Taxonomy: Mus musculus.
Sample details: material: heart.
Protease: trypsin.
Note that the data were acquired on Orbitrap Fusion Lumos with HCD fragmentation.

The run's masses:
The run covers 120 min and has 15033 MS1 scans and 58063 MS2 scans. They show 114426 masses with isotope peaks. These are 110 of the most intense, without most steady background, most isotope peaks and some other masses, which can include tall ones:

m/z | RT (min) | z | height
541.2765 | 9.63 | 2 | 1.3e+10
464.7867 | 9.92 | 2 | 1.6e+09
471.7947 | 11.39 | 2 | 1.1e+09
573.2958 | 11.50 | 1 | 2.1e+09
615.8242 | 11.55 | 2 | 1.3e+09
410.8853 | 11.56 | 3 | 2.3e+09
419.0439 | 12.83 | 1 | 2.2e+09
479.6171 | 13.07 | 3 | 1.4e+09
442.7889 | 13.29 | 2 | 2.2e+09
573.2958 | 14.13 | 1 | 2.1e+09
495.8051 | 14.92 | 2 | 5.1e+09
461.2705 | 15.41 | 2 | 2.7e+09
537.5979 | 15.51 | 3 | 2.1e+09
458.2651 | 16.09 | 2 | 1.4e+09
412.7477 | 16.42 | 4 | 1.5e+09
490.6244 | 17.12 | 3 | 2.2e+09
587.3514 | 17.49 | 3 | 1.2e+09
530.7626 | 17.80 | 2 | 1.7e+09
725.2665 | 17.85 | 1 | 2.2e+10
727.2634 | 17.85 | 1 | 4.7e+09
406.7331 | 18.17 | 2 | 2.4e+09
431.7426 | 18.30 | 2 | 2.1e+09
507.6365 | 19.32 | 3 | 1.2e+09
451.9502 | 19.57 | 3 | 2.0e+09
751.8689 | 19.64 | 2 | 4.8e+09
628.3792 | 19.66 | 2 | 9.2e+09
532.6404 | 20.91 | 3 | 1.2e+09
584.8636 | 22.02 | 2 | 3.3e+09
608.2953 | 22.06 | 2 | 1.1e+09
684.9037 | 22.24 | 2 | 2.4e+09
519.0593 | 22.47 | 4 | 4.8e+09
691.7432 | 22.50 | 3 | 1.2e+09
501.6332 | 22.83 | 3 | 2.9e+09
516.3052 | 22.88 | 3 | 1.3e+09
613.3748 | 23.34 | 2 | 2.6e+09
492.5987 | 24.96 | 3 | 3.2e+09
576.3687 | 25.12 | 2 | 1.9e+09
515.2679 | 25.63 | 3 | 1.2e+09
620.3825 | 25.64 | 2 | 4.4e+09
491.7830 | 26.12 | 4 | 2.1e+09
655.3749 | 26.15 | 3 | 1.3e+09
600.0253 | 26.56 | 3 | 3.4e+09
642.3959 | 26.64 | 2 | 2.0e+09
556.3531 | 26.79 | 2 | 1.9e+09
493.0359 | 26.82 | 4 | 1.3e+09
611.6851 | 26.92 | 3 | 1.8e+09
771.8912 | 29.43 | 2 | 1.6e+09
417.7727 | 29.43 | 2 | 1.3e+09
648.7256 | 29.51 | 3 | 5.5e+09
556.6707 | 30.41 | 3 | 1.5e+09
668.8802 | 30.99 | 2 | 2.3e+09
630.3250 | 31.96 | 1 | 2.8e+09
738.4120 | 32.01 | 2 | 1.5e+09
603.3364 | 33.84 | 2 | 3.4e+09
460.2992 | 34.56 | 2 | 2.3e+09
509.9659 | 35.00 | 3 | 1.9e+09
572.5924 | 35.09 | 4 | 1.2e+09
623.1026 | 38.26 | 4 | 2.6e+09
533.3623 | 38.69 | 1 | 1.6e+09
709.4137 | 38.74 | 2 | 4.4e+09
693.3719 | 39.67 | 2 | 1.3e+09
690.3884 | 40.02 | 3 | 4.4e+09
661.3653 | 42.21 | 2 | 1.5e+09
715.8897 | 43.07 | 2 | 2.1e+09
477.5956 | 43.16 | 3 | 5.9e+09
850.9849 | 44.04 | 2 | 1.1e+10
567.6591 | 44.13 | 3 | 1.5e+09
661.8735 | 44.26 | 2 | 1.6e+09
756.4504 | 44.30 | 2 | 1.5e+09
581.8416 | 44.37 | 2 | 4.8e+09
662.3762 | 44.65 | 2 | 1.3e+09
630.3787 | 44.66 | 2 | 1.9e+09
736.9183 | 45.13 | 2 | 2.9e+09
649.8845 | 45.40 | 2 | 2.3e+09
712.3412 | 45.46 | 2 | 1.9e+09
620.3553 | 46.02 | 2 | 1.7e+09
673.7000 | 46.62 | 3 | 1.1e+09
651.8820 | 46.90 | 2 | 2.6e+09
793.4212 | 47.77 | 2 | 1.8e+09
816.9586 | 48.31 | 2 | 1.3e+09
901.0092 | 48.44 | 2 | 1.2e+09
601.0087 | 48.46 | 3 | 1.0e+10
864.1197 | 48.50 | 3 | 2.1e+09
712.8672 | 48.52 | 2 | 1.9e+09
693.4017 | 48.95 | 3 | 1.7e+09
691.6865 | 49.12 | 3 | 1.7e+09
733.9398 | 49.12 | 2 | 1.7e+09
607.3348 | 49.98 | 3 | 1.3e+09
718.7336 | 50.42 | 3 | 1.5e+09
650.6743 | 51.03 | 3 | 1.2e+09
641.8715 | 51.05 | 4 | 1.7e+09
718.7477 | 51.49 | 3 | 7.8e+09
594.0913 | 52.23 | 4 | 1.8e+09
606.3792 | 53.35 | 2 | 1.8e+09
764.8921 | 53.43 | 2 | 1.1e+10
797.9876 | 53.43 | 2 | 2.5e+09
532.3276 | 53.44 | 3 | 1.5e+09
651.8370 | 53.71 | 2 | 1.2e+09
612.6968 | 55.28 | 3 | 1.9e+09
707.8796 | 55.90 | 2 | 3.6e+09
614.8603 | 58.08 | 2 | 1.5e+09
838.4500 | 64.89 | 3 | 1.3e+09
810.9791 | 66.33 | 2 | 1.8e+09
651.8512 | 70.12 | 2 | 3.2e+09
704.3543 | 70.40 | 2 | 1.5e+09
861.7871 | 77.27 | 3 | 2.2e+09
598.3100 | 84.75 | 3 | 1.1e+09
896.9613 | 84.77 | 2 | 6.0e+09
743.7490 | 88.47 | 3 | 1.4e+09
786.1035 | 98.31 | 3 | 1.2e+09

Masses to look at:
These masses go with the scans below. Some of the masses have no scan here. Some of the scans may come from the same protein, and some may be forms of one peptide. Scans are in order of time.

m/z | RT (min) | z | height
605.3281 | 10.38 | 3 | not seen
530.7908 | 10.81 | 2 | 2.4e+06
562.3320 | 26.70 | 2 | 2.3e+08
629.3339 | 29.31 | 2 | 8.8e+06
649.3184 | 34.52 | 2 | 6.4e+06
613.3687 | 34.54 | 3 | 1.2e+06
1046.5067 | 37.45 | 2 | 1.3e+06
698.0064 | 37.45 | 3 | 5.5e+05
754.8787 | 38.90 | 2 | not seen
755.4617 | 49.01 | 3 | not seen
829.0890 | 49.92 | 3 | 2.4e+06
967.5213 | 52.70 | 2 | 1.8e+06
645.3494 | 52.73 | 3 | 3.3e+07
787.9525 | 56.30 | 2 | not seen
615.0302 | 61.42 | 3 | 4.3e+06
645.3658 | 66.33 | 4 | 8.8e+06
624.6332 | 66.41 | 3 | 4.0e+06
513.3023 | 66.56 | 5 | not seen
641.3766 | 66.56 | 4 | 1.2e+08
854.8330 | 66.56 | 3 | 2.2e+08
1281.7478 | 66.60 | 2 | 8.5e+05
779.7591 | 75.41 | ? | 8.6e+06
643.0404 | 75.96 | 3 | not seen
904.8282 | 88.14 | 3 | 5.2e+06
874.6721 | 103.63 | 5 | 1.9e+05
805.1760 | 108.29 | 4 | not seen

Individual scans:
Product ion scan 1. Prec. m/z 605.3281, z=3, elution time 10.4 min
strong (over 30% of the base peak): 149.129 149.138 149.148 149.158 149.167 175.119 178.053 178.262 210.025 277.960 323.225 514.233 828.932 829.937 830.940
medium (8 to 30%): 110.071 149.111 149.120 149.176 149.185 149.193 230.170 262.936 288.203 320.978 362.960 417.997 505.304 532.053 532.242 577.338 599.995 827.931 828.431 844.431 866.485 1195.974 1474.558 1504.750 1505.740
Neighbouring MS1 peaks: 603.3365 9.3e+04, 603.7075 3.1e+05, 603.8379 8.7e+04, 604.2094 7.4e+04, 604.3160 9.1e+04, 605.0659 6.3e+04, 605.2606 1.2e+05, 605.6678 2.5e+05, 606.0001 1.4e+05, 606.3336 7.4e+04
Assigned peaks: no assignments
Top candidate: unknown

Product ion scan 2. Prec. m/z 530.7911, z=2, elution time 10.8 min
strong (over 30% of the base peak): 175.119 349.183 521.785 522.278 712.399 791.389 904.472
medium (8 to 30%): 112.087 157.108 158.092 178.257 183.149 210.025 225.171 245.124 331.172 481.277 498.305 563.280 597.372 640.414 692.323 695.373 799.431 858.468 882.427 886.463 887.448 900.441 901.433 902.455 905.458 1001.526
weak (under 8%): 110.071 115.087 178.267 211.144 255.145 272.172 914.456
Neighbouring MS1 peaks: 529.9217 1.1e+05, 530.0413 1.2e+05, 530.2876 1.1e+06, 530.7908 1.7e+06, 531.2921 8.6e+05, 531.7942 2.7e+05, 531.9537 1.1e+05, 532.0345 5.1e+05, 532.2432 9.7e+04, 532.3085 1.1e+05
Assigned peaks: no assignments
Top candidate: no reliable match

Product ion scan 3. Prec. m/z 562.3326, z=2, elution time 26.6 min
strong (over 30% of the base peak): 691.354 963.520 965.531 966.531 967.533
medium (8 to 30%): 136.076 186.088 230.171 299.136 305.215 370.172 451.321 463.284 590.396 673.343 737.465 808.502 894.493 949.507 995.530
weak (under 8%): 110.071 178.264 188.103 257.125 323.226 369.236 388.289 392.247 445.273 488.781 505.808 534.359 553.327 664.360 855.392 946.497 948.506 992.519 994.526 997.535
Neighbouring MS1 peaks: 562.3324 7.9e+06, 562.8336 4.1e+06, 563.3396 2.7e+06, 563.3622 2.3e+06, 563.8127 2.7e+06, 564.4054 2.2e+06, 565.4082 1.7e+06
Assigned peaks: 451.321 -> y(1), 505.808 -> y(6)++, 299.136 -> b(3), 370.172 -> b(4), 673.343 -> b(6), 590.396 -> y(2)-NH3, 737.465 -> y(3)-NH3, 808.502 -> y(4)-NH3, 553.327 -> parent-H2O++, 305.215 -> intact tag
Top candidate: (ac)-AGQAFRK(tmtpro)
Posterior probability: 0.99
Source protein: 10 kDa heat shock protein, mitochondrial (Hspe1, Q64433)

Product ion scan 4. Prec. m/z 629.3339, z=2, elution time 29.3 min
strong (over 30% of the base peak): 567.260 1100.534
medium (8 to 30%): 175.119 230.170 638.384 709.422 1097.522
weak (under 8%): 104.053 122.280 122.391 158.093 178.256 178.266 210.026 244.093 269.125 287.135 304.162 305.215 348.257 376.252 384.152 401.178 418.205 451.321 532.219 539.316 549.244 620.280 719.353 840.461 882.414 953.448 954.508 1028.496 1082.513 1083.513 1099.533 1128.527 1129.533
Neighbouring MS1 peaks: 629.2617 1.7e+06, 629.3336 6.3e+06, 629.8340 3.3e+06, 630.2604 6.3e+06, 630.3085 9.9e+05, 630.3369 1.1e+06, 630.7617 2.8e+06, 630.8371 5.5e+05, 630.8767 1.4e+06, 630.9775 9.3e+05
Assigned peaks: 175.119 -> y(1), 304.162 -> y(2), 418.205 -> y(3), 549.244 -> y(4), 620.280 -> y(5), 719.353 -> y(6), 882.414 -> y(7), 376.252 -> b(1), 539.316 -> b(2), 638.384 -> b(3), 709.422 -> b(4), 840.461 -> b(5), 954.508 -> b(6), 158.093 -> y(1)-NH3, 287.135 -> y(2)-NH3, 401.178 -> y(3)-NH3, 532.219 -> y(4)-NH3, 348.257 -> a(1), 104.053 -> imm M, 305.215 -> intact tag
Top candidate: (tmtpro)-AYVAMNER
Posterior probability: 0.99
Source protein: UPF0449 protein C19orf25 homolog (Q9D7E4)

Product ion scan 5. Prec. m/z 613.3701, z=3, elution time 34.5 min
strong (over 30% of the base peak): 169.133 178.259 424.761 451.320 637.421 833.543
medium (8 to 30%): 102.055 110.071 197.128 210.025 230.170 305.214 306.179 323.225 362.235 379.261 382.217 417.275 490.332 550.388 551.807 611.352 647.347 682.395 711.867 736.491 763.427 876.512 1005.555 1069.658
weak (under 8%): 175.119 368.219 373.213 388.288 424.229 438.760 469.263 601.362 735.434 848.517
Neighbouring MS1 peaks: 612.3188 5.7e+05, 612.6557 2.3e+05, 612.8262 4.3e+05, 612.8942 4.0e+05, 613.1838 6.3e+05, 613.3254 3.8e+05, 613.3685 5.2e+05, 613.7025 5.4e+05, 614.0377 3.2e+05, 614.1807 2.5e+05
Assigned peaks: 451.320 -> y(1), 550.388 -> y(2), 637.421 -> y(3), 736.491 -> y(4), 833.543 -> y(5), 417.275 -> y(5)++, 490.332 -> b(2), 763.427 -> b(5), 382.217 -> b(5)++, 876.512 -> b(6), 438.760 -> b(6)++, 1005.555 -> b(7), 551.807 -> b(8)++, 373.213 -> b(5)-H2O++, 735.434 -> a(5), 848.517 -> a(6), 169.133 -> internal PV-CO, 197.128 -> internal PV, 102.055 -> imm E, 305.214 -> intact tag
Top candidate: GK(tmtpro)SGEIEPVSVK(tmtpro)
Posterior probability: 0.99
Source protein: 10 kDa heat shock protein, mitochondrial (Hspe1, Q64433)

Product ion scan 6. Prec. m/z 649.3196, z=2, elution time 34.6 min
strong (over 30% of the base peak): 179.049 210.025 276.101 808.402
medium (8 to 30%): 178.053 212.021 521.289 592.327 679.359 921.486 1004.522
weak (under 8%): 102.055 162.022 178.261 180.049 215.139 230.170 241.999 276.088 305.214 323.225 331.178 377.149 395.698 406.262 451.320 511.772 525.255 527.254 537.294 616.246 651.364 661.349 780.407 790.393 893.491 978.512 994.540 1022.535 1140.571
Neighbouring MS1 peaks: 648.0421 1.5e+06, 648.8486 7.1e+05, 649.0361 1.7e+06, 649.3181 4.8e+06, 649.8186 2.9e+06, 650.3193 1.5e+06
Assigned peaks: 179.049 -> y(1), 276.101 -> y(2), 377.149 -> y(3), 406.262 -> b(1), 521.289 -> b(2), 592.327 -> b(3), 679.359 -> b(4), 808.402 -> b(5), 921.486 -> b(6), 1022.535 -> b(7), 661.349 -> b(4)-H2O, 790.393 -> b(5)-H2O, 1004.522 -> b(7)-H2O, 651.364 -> a(4), 780.407 -> a(5), 893.491 -> a(6), 994.540 -> a(7), 215.139 -> internal LT, 102.055 -> imm E, 305.214 -> intact tag
Top candidate: (tmtpro)-TDASELTPC(cam)
Posterior probability: 0.99
Source protein: Beta-2-glycoprotein 1 (Apoh, Q01339)

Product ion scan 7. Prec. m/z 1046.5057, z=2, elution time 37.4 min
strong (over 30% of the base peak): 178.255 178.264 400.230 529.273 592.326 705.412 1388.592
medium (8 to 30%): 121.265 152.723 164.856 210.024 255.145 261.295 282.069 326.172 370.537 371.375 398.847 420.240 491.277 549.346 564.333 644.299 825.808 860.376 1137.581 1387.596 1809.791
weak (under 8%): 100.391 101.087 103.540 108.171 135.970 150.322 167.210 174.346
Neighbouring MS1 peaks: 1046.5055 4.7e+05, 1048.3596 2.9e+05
Assigned peaks: 400.230 -> y(4), 529.273 -> y(5), 644.299 -> y(6), 860.376 -> y(8), 1387.596 -> y(13), 420.240 -> b(1), 491.277 -> b(2), 592.326 -> b(3), 705.412 -> b(4), 255.145 -> y(2)-NH3, 564.333 -> a(3), 326.172 -> internal PVE
Top candidate: (tmtpro)-DATIPVESDTDDEGAPR
Posterior probability: 0.99
Source protein: 60S ribosomal export protein NMD3 (Nmd3, Q99L48)

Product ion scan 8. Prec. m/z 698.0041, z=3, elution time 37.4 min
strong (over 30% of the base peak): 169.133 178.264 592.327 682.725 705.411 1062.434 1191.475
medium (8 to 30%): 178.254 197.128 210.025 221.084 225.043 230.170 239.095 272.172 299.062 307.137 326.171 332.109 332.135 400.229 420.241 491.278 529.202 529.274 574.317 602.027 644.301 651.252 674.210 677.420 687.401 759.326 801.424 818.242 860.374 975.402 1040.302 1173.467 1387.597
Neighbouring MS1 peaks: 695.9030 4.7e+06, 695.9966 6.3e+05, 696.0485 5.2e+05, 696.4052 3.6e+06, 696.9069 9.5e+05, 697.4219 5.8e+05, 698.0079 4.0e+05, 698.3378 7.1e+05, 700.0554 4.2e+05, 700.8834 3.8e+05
The same neutral mass as scan 7, at another charge and at about the same time. Shared peaks include that scan's b(2), b(3), b(4), y(4), y(5), y(6), y(8) and y(13).
Assigned peaks: 272.172 -> y(2), 400.229 -> y(4), 529.274 -> y(5), 644.301 -> y(6), 759.326 -> y(7), 860.374 -> y(8), 975.402 -> y(9), 1062.434 -> y(10), 1191.475 -> y(11), 1387.597 -> y(13), 420.241 -> b(1), 491.278 -> b(2), 592.327 -> b(3), 705.411 -> b(4), 1173.467 -> y(11)-H2O, 574.317 -> b(3)-H2O, 687.401 -> b(4)-H2O, 677.420 -> a(4), 169.133 -> internal PV-CO, 197.128 -> internal PV, 326.171 -> internal PVE, 332.109 -> internal ESD
Top candidate: (tmtpro)-DATIPVESDTDDEGAPR
Posterior probability: 0.99
Source protein: 60S ribosomal export protein NMD3 (Nmd3, Q99L48)

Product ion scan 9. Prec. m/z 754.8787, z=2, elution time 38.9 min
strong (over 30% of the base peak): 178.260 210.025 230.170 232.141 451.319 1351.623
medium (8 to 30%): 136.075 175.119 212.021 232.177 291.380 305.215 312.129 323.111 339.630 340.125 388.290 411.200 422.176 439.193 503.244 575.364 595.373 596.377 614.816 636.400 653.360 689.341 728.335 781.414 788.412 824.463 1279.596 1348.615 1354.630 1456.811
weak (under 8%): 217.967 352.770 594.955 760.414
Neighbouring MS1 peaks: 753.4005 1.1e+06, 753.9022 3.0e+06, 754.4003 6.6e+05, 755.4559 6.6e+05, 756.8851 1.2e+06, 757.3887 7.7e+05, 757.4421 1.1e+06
Assigned peaks: 175.119 -> y(1), 232.141 -> y(2), 728.335 -> y(6), 653.360 -> b(3), 781.414 -> b(4), 136.075 -> imm Y, 305.215 -> intact tag
Top candidate: (tmtpro)-GYQQFAYDGR
Posterior probability: 0.70
Source protein: H-2 class I histocompatibility antigen, K-D alpha chain (H2-K1, P01902), if the peptide is right

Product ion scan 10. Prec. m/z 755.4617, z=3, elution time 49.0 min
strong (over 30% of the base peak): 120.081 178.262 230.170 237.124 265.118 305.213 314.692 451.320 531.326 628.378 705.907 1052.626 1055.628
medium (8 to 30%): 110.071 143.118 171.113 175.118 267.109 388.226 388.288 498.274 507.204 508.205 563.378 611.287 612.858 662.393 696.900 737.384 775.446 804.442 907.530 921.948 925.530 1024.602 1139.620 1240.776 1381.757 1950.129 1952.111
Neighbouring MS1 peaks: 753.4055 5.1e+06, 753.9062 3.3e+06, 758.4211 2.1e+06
Assigned peaks: 451.320 -> y(1), 563.378 -> y(4)++, 1240.776 -> y(5), 265.118 -> b(2), 925.530 -> b(5), 1024.602 -> b(6), 1139.620 -> b(7), 1381.757 -> b(9), 907.530 -> b(10)++, 237.124 -> a(2), 305.213 -> intact tag
Top candidate: TYVEK(tmtpro)VDELK(tmtpro)K(tmtpro)
Posterior probability: 0.99
Source protein: Acyl-CoA-binding protein (Dbi, P31786)

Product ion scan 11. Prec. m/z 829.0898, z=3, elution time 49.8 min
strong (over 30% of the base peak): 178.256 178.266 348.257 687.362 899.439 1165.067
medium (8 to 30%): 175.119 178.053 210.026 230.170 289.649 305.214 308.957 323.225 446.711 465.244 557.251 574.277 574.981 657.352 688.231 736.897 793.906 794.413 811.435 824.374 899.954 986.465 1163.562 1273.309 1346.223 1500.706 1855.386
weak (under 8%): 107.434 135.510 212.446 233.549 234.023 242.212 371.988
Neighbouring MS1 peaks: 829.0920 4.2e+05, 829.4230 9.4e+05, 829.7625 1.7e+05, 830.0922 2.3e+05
Assigned peaks: 175.119 -> y(1), 574.277 -> y(5), 687.362 -> y(6), 899.439 -> y(8), 986.465 -> y(9), 465.244 -> b(1), 824.374 -> b(4), 657.352 -> b(6)++, 793.906 -> b(8)++, 899.954 -> b(10)++, 557.251 -> y(5)-NH3, 794.413 -> y(11)-NH3++, 305.214 -> intact tag
Top candidate: (tmtpro)-C(cam)TEEGK(tmtpro)WSPDIPAC(cam)AR
Posterior probability: 0.99
Source protein: Beta-2-glycoprotein 1 (Apoh, Q01339)

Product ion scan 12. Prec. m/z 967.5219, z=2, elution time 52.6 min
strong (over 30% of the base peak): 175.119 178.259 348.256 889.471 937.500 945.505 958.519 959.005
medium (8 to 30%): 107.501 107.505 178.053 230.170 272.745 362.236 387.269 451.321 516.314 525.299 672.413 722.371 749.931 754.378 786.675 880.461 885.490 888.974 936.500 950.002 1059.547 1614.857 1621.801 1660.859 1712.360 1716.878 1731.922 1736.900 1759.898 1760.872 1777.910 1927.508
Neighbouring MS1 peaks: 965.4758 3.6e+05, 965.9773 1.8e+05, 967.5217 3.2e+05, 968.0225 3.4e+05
Assigned peaks: 175.119 -> y(1), 387.269 -> y(3), 516.314 -> y(4), 672.413 -> y(5), 362.236 -> b(1), 525.299 -> b(2), 1660.859 -> b(12), 880.461 -> b(13)++, 958.519 -> parent-H2O++, 959.005 -> parent-NH3++
Top candidate: (tmtpro)-GYSFTTTAEREIVR
Posterior probability: 0.99
Source protein: Actin, cytoplasmic 2 (Actg1, P63260) (or a close relative)

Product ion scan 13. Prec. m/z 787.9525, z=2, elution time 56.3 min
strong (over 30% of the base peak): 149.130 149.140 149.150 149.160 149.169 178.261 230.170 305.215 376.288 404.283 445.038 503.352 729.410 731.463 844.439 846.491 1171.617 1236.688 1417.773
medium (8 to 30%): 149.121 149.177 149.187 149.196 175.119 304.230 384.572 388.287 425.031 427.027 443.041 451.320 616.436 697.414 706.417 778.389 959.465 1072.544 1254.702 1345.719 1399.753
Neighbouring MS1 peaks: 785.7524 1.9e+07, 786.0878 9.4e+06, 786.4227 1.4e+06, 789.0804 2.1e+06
Assigned peaks: 729.410 -> y(3), 844.439 -> y(4), 959.465 -> y(5), 1072.544 -> y(6), 1171.617 -> y(7), 404.283 -> b(1), 503.352 -> b(2), 616.436 -> b(3), 731.463 -> b(4), 846.491 -> b(5), 697.414 -> b(7)++, 376.288 -> a(1), 778.389 -> internal DDK(tmtpro)D, 305.215 -> intact tag
Top candidate: (tmtpro)-VVLDDK(tmtpro)DY
Posterior probability: 0.99
Source protein: 10 kDa heat shock protein, mitochondrial (Hspe1, Q64433)

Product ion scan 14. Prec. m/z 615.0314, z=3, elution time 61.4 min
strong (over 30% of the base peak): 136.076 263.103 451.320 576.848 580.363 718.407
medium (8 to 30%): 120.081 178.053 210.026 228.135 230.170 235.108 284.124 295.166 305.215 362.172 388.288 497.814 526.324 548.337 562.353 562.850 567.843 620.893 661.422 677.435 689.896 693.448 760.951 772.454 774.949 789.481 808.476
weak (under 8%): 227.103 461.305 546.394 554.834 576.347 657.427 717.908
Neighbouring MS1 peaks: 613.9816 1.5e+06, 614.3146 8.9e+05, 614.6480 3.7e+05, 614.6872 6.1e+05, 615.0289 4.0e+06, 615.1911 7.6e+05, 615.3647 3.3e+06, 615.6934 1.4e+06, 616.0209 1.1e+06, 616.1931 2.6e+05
Assigned peaks: 451.320 -> y(1), 580.363 -> y(2), 693.448 -> y(3), 808.476 -> y(4), 620.893 -> y(5)++, 677.435 -> y(6)++, 263.103 -> b(2), 362.172 -> b(3), 562.353 -> y(2)-H2O, 235.108 -> a(2), 661.422 -> internal LK(tmtpro)D, 789.481 -> internal QLK(tmtpro)D, 120.081 -> imm F, 305.215 -> intact tag
Top candidate: FDVQLK(tmtpro)DLEK(tmtpro)
Posterior probability: 0.99
Source protein: Small ribosomal subunit protein uS8 (Rps15a, P62245)

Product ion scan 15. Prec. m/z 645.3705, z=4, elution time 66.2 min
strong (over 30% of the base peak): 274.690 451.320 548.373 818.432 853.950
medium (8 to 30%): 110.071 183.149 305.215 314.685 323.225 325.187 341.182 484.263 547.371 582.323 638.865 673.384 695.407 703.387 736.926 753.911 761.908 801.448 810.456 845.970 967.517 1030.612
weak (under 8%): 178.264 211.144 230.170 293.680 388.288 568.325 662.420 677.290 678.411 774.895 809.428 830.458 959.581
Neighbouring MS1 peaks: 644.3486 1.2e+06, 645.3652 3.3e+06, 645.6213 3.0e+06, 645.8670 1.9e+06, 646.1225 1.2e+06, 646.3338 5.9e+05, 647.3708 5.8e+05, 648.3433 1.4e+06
Assigned peaks: 451.320 -> y(1), 548.373 -> y(2), 274.690 -> y(2)++, 662.420 -> y(3), 959.581 -> y(6), 830.458 -> b(5), 967.517 -> b(6), 484.263 -> b(6)++, 582.323 -> b(8)++, 638.865 -> b(9)++, 695.407 -> b(10)++, 810.456 -> b(12)++, 845.970 -> b(13)++, 736.926 -> b(11)-H2O++, 801.448 -> b(12)-H2O++, 325.187 -> internal LNP, 341.182 -> internal P(ox)LN, 110.071 -> imm H, 305.215 -> intact tag
Top candidate: (tmtpro)-VAPEEHPVLLTEAP(ox)LNPK(tmtpro)
Posterior probability: 0.35
Source protein: Actin, cytoplasmic 2 (Actg1, P63260) (or a close relative), if the peptide is right

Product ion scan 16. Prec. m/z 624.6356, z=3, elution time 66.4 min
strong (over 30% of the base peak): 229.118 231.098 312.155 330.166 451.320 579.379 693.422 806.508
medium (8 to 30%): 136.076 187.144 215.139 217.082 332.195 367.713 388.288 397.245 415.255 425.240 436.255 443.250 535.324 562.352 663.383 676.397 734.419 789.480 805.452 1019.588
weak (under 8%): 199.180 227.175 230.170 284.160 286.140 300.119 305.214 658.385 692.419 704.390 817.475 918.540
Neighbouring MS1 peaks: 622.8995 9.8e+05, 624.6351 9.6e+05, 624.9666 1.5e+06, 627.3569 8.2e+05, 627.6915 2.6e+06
Assigned peaks: 231.098 -> y(2), 436.255 -> b(1), 535.324 -> b(2), 663.383 -> b(3), 734.419 -> b(4), 805.452 -> b(5), 918.540 -> b(6), 1019.588 -> b(7), 136.076 -> imm Y, 305.214 -> intact tag
Top candidate: (tmtpro)-MVQAALTPDSC(cam)YPD
Posterior probability: 0.99
Source protein: Immunoglobulin J chain (Jchain, P01592)

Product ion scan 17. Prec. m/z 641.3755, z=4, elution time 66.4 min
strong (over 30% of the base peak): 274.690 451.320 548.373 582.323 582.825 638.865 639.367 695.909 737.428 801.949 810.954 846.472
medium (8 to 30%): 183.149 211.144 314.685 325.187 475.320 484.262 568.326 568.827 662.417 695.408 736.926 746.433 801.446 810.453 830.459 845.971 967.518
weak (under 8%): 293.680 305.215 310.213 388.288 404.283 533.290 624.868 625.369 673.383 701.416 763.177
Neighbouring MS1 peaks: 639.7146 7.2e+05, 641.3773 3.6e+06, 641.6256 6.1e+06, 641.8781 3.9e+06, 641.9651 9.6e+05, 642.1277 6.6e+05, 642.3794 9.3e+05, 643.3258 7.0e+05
Assigned peaks: 451.320 -> y(1), 548.373 -> y(2), 274.690 -> y(2)++, 662.417 -> y(3), 404.283 -> b(1), 475.320 -> b(2), 701.416 -> b(4), 830.459 -> b(5), 967.518 -> b(6), 484.262 -> b(6)++, 582.323 -> b(8)++, 638.865 -> b(9)++, 695.408 -> b(10)++, 810.453 -> b(12)++, 845.971 -> b(13)++, 736.926 -> b(11)-H2O++, 801.446 -> b(12)-H2O++, 183.149 -> internal PL-CO, 211.144 -> internal PL, 310.213 -> internal PVL, 325.187 -> internal PLN, 305.215 -> intact tag, 582.825 -> b(8)++ iso1, 639.367 -> b(9)++ iso1
Top candidate: (tmtpro)-VAPEEHPVLLTEAPLNPK(tmtpro)
Posterior probability: 0.99
Source protein: Actin, cytoplasmic 2 (Actg1, P63260) (or a close relative)

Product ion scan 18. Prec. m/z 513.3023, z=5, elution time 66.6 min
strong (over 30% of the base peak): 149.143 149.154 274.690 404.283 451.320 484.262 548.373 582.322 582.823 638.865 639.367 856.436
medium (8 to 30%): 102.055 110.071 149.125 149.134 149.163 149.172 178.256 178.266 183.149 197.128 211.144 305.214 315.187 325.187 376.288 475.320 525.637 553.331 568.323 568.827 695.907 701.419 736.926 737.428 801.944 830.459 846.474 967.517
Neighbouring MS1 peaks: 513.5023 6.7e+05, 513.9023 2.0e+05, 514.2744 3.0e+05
The same neutral mass as scan 17, in a different charge state and at about the same time. Recurring here: that scan's b(5), b(6), b(6)++, b(8)++, b(9)++, y(1), y(2) and y(2)++.
Assigned peaks: 451.320 -> y(1), 548.373 -> y(2), 274.690 -> y(2)++, 404.283 -> b(1), 475.320 -> b(2), 701.419 -> b(4), 830.459 -> b(5), 967.517 -> b(6), 484.262 -> b(6)++, 582.322 -> b(8)++, 638.865 -> b(9)++, 736.926 -> b(11)-H2O++, 376.288 -> a(1), 183.149 -> internal PL-CO, 197.128 -> internal PV, 211.144 -> internal PL, 325.187 -> internal PLN, 102.055 -> imm E, 110.071 -> imm H, 305.214 -> intact tag, 582.823 -> b(8)++ iso1, 639.367 -> b(9)++ iso1, 737.428 -> b(11)-H2O++ iso1
Top candidate: (tmtpro)-VAPEEHPVLLTEAPLNPK(tmtpro)
Posterior probability: 0.99
Source protein: Actin, cytoplasmic 2 (Actg1, P63260) (or a close relative)

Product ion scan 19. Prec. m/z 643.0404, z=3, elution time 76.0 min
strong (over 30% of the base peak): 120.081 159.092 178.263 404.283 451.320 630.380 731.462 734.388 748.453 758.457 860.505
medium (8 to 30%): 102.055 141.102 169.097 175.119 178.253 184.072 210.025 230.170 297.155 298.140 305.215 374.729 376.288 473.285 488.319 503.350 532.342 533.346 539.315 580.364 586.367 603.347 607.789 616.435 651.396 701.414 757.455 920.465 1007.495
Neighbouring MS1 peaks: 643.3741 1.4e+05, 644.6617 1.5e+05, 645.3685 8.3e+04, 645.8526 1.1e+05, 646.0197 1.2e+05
Assigned peaks: 451.320 -> y(1), 580.364 -> y(2), 651.396 -> y(3), 748.453 -> y(4), 374.729 -> y(4)++, 404.283 -> b(1), 503.350 -> b(2), 616.435 -> b(3), 731.462 -> b(4), 860.505 -> b(5), 376.288 -> a(1), 141.102 -> internal AP-CO, 169.097 -> internal AP, 298.140 -> internal PAE, 102.055 -> imm E, 120.081 -> imm F, 305.215 -> intact tag
Top candidate: (tmtpro)-VVLDEFTAPAEK(tmtpro)
Posterior probability: 0.99
Source protein: NEDD4-binding protein 1 (N4bp1, Q6A037)

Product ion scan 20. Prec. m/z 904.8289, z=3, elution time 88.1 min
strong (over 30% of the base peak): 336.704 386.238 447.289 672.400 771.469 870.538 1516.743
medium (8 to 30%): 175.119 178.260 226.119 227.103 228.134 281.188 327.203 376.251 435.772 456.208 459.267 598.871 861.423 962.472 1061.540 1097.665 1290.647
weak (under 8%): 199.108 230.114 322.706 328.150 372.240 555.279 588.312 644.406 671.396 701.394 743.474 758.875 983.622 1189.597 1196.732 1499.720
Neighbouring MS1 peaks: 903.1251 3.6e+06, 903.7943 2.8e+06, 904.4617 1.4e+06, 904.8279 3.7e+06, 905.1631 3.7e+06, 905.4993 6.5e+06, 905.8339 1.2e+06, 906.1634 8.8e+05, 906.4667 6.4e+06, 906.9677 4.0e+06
Assigned peaks: 175.119 -> y(1), 459.267 -> y(4), 588.312 -> y(5), 701.394 -> y(6), 861.423 -> y(7), 962.472 -> y(8), 1061.540 -> y(9), 1189.597 -> y(10), 1290.647 -> y(11), 1516.743 -> y(13), 758.875 -> y(13)++, 376.251 -> b(1), 447.289 -> b(2), 672.400 -> b(4), 771.469 -> b(5), 870.538 -> b(6), 983.622 -> b(7), 1097.665 -> b(8), 1196.732 -> b(9), 1499.720 -> y(13)-NH3, 644.406 -> a(4), 743.474 -> a(5), 199.108 -> internal PE-CO, 226.119 -> internal PQ, 227.103 -> internal PE, 228.134 -> internal QV, 230.114 -> internal TQ, 327.203 -> internal QVV, 328.150 -> internal PET, 456.208 -> internal PETQ, 555.279 -> internal PETQV
Top candidate: (tmtpro)-AAPQVVLNVPETQVTC(cam)LENGLR
Posterior probability: 0.99
Source protein: Mitochondrial-processing peptidase subunit beta (Pmpcb, Q9CXT8)

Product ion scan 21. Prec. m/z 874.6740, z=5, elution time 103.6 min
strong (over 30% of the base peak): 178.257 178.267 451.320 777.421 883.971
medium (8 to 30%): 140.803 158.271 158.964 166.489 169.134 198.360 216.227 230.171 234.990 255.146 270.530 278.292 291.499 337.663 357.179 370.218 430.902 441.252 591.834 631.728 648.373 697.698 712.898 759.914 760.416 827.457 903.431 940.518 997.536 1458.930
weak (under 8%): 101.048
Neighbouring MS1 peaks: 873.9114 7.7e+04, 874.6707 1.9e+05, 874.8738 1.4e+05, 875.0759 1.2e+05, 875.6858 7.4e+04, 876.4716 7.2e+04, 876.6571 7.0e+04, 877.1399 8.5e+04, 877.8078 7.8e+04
Assigned peaks: 451.320 -> y(1), 591.834 -> b(5)++, 648.373 -> b(6)++, 712.898 -> b(7)++, 777.421 -> b(8)++, 883.971 -> b(10)++, 940.518 -> b(11)++, 997.536 -> b(12)++, 357.179 -> internal IQD
Top candidate: (tmtpro)-SNDK(tmtpro)ELEEVNLNNIQDIPIPVLSDLC(cam)EAM(ox)K(tmtpro)
Posterior probability: 0.90
Source protein: Tropomodulin-4 (Tmod4, Q9JLH8)

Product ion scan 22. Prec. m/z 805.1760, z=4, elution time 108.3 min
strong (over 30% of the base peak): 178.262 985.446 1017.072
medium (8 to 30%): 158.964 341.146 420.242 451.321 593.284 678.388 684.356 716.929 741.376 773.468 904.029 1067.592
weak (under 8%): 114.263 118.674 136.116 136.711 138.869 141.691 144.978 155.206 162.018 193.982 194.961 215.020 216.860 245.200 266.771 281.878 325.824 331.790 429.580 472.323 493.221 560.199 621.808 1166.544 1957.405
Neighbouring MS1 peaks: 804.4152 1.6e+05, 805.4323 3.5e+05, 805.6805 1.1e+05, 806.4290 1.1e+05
Assigned peaks: 451.321 -> y(1), 716.929 -> y(11)++, 773.468 -> y(12)++, 904.029 -> y(14)++, 1017.072 -> y(16)++, 678.388 -> y(16)+++, 1067.592 -> y(17)++, 420.242 -> b(1), 684.356 -> b(3), 741.376 -> b(4), 985.446 -> b(6), 341.146 -> internal PEN
Top candidate: (tmtpro)-DYTGEDVTPENFLAVLRGDAEAVK(tmtpro)
Posterior probability: 0.90
Source protein: Legumain (Lgmn, O89017)

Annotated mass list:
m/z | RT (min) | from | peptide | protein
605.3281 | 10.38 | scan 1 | unknown | -
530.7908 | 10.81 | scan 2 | unknown | -
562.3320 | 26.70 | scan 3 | (ac)-AGQAFRK(tmtpro) | Hspe1
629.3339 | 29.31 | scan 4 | (tmtpro)-AYVAMNER | UPF0449 protein C19orf25 homolog (Q9D7E4)
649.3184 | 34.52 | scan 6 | (tmtpro)-TDASELTPC(cam) | Apoh
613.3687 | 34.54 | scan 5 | GK(tmtpro)SGEIEPVSVK(tmtpro) | Hspe1
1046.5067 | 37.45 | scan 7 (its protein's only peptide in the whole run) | (tmtpro)-DATIPVESDTDDEGAPR | Nmd3 (rests on one peptide)
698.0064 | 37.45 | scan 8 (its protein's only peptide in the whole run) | (tmtpro)-DATIPVESDTDDEGAPR | Nmd3 (rests on one peptide)
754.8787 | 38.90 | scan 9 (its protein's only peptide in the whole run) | (tmtpro)-GYQQFAYDGR (uncertain) | H2-K1, if the peptide is right (rests on one peptide)
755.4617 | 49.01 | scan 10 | TYVEK(tmtpro)VDELK(tmtpro)K(tmtpro) | Dbi
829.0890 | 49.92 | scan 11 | (tmtpro)-C(cam)TEEGK(tmtpro)WSPDIPAC(cam)AR | Apoh
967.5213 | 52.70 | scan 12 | (tmtpro)-GYSFTTTAEREIVR | Actg1 (or a close relative)
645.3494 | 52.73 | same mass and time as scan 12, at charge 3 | (tmtpro)-GYSFTTTAEREIVR | Actg1 (or a close relative)
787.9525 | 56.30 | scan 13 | (tmtpro)-VVLDDK(tmtpro)DY | Hspe1
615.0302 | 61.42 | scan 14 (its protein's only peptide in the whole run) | FDVQLK(tmtpro)DLEK(tmtpro) | Rps15a (rests on one peptide)
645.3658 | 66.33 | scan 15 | (tmtpro)-VAPEEHPVLLTEAP(ox)LNPK(tmtpro) (only a guess) | Actg1 (or a close relative), if the peptide is right
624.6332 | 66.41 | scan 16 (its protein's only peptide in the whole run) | (tmtpro)-MVQAALTPDSC(cam)YPD | Jchain (rests on one peptide)
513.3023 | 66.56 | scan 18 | (tmtpro)-VAPEEHPVLLTEAPLNPK(tmtpro) | Actg1 (or a close relative)
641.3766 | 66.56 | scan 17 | (tmtpro)-VAPEEHPVLLTEAPLNPK(tmtpro) | Actg1 (or a close relative)
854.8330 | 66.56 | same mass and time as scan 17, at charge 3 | (tmtpro)-VAPEEHPVLLTEAPLNPK(tmtpro) | Actg1 (or a close relative)
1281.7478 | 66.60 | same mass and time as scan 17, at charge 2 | (tmtpro)-VAPEEHPVLLTEAPLNPK(tmtpro) | Actg1 (or a close relative)
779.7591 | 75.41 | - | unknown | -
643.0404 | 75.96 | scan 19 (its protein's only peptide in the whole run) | (tmtpro)-VVLDEFTAPAEK(tmtpro) | N4bp1 (rests on one peptide)
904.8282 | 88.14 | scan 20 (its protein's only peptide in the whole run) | (tmtpro)-AAPQVVLNVPETQVTC(cam)LENGLR | Pmpcb (rests on one peptide)
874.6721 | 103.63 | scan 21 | (tmtpro)-SNDK(tmtpro)ELEEVNLNNIQDIPIPVLSDLC(cam)EAM(ox)K(tmtpro) | Tmod4
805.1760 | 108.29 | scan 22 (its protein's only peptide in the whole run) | (tmtpro)-DYTGEDVTPENFLAVLRGDAEAVK(tmtpro) | Lgmn (rests on one peptide)

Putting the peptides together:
- Scans 3, 5 and 13: 3 peptides of 10 kDa heat shock protein, mitochondrial (Hspe1, Q64433). These scans cover residues 2-8, 55-66 and 81-88 of its 102 residues.
- Scans 6 and 11: 2 peptides of Beta-2-glycoprotein 1 (Apoh, Q01339). These scans cover residues 124-139 and 337-345 of its 345 residues.
- Scans 12, 17 and 18: 2 peptides of Actin, cytoplasmic 2 (Actg1, P63260). These scans cover residues 96-113 and 197-210 of its 375 residues. Each could also come from a close relative. Scan 15 may belong here too.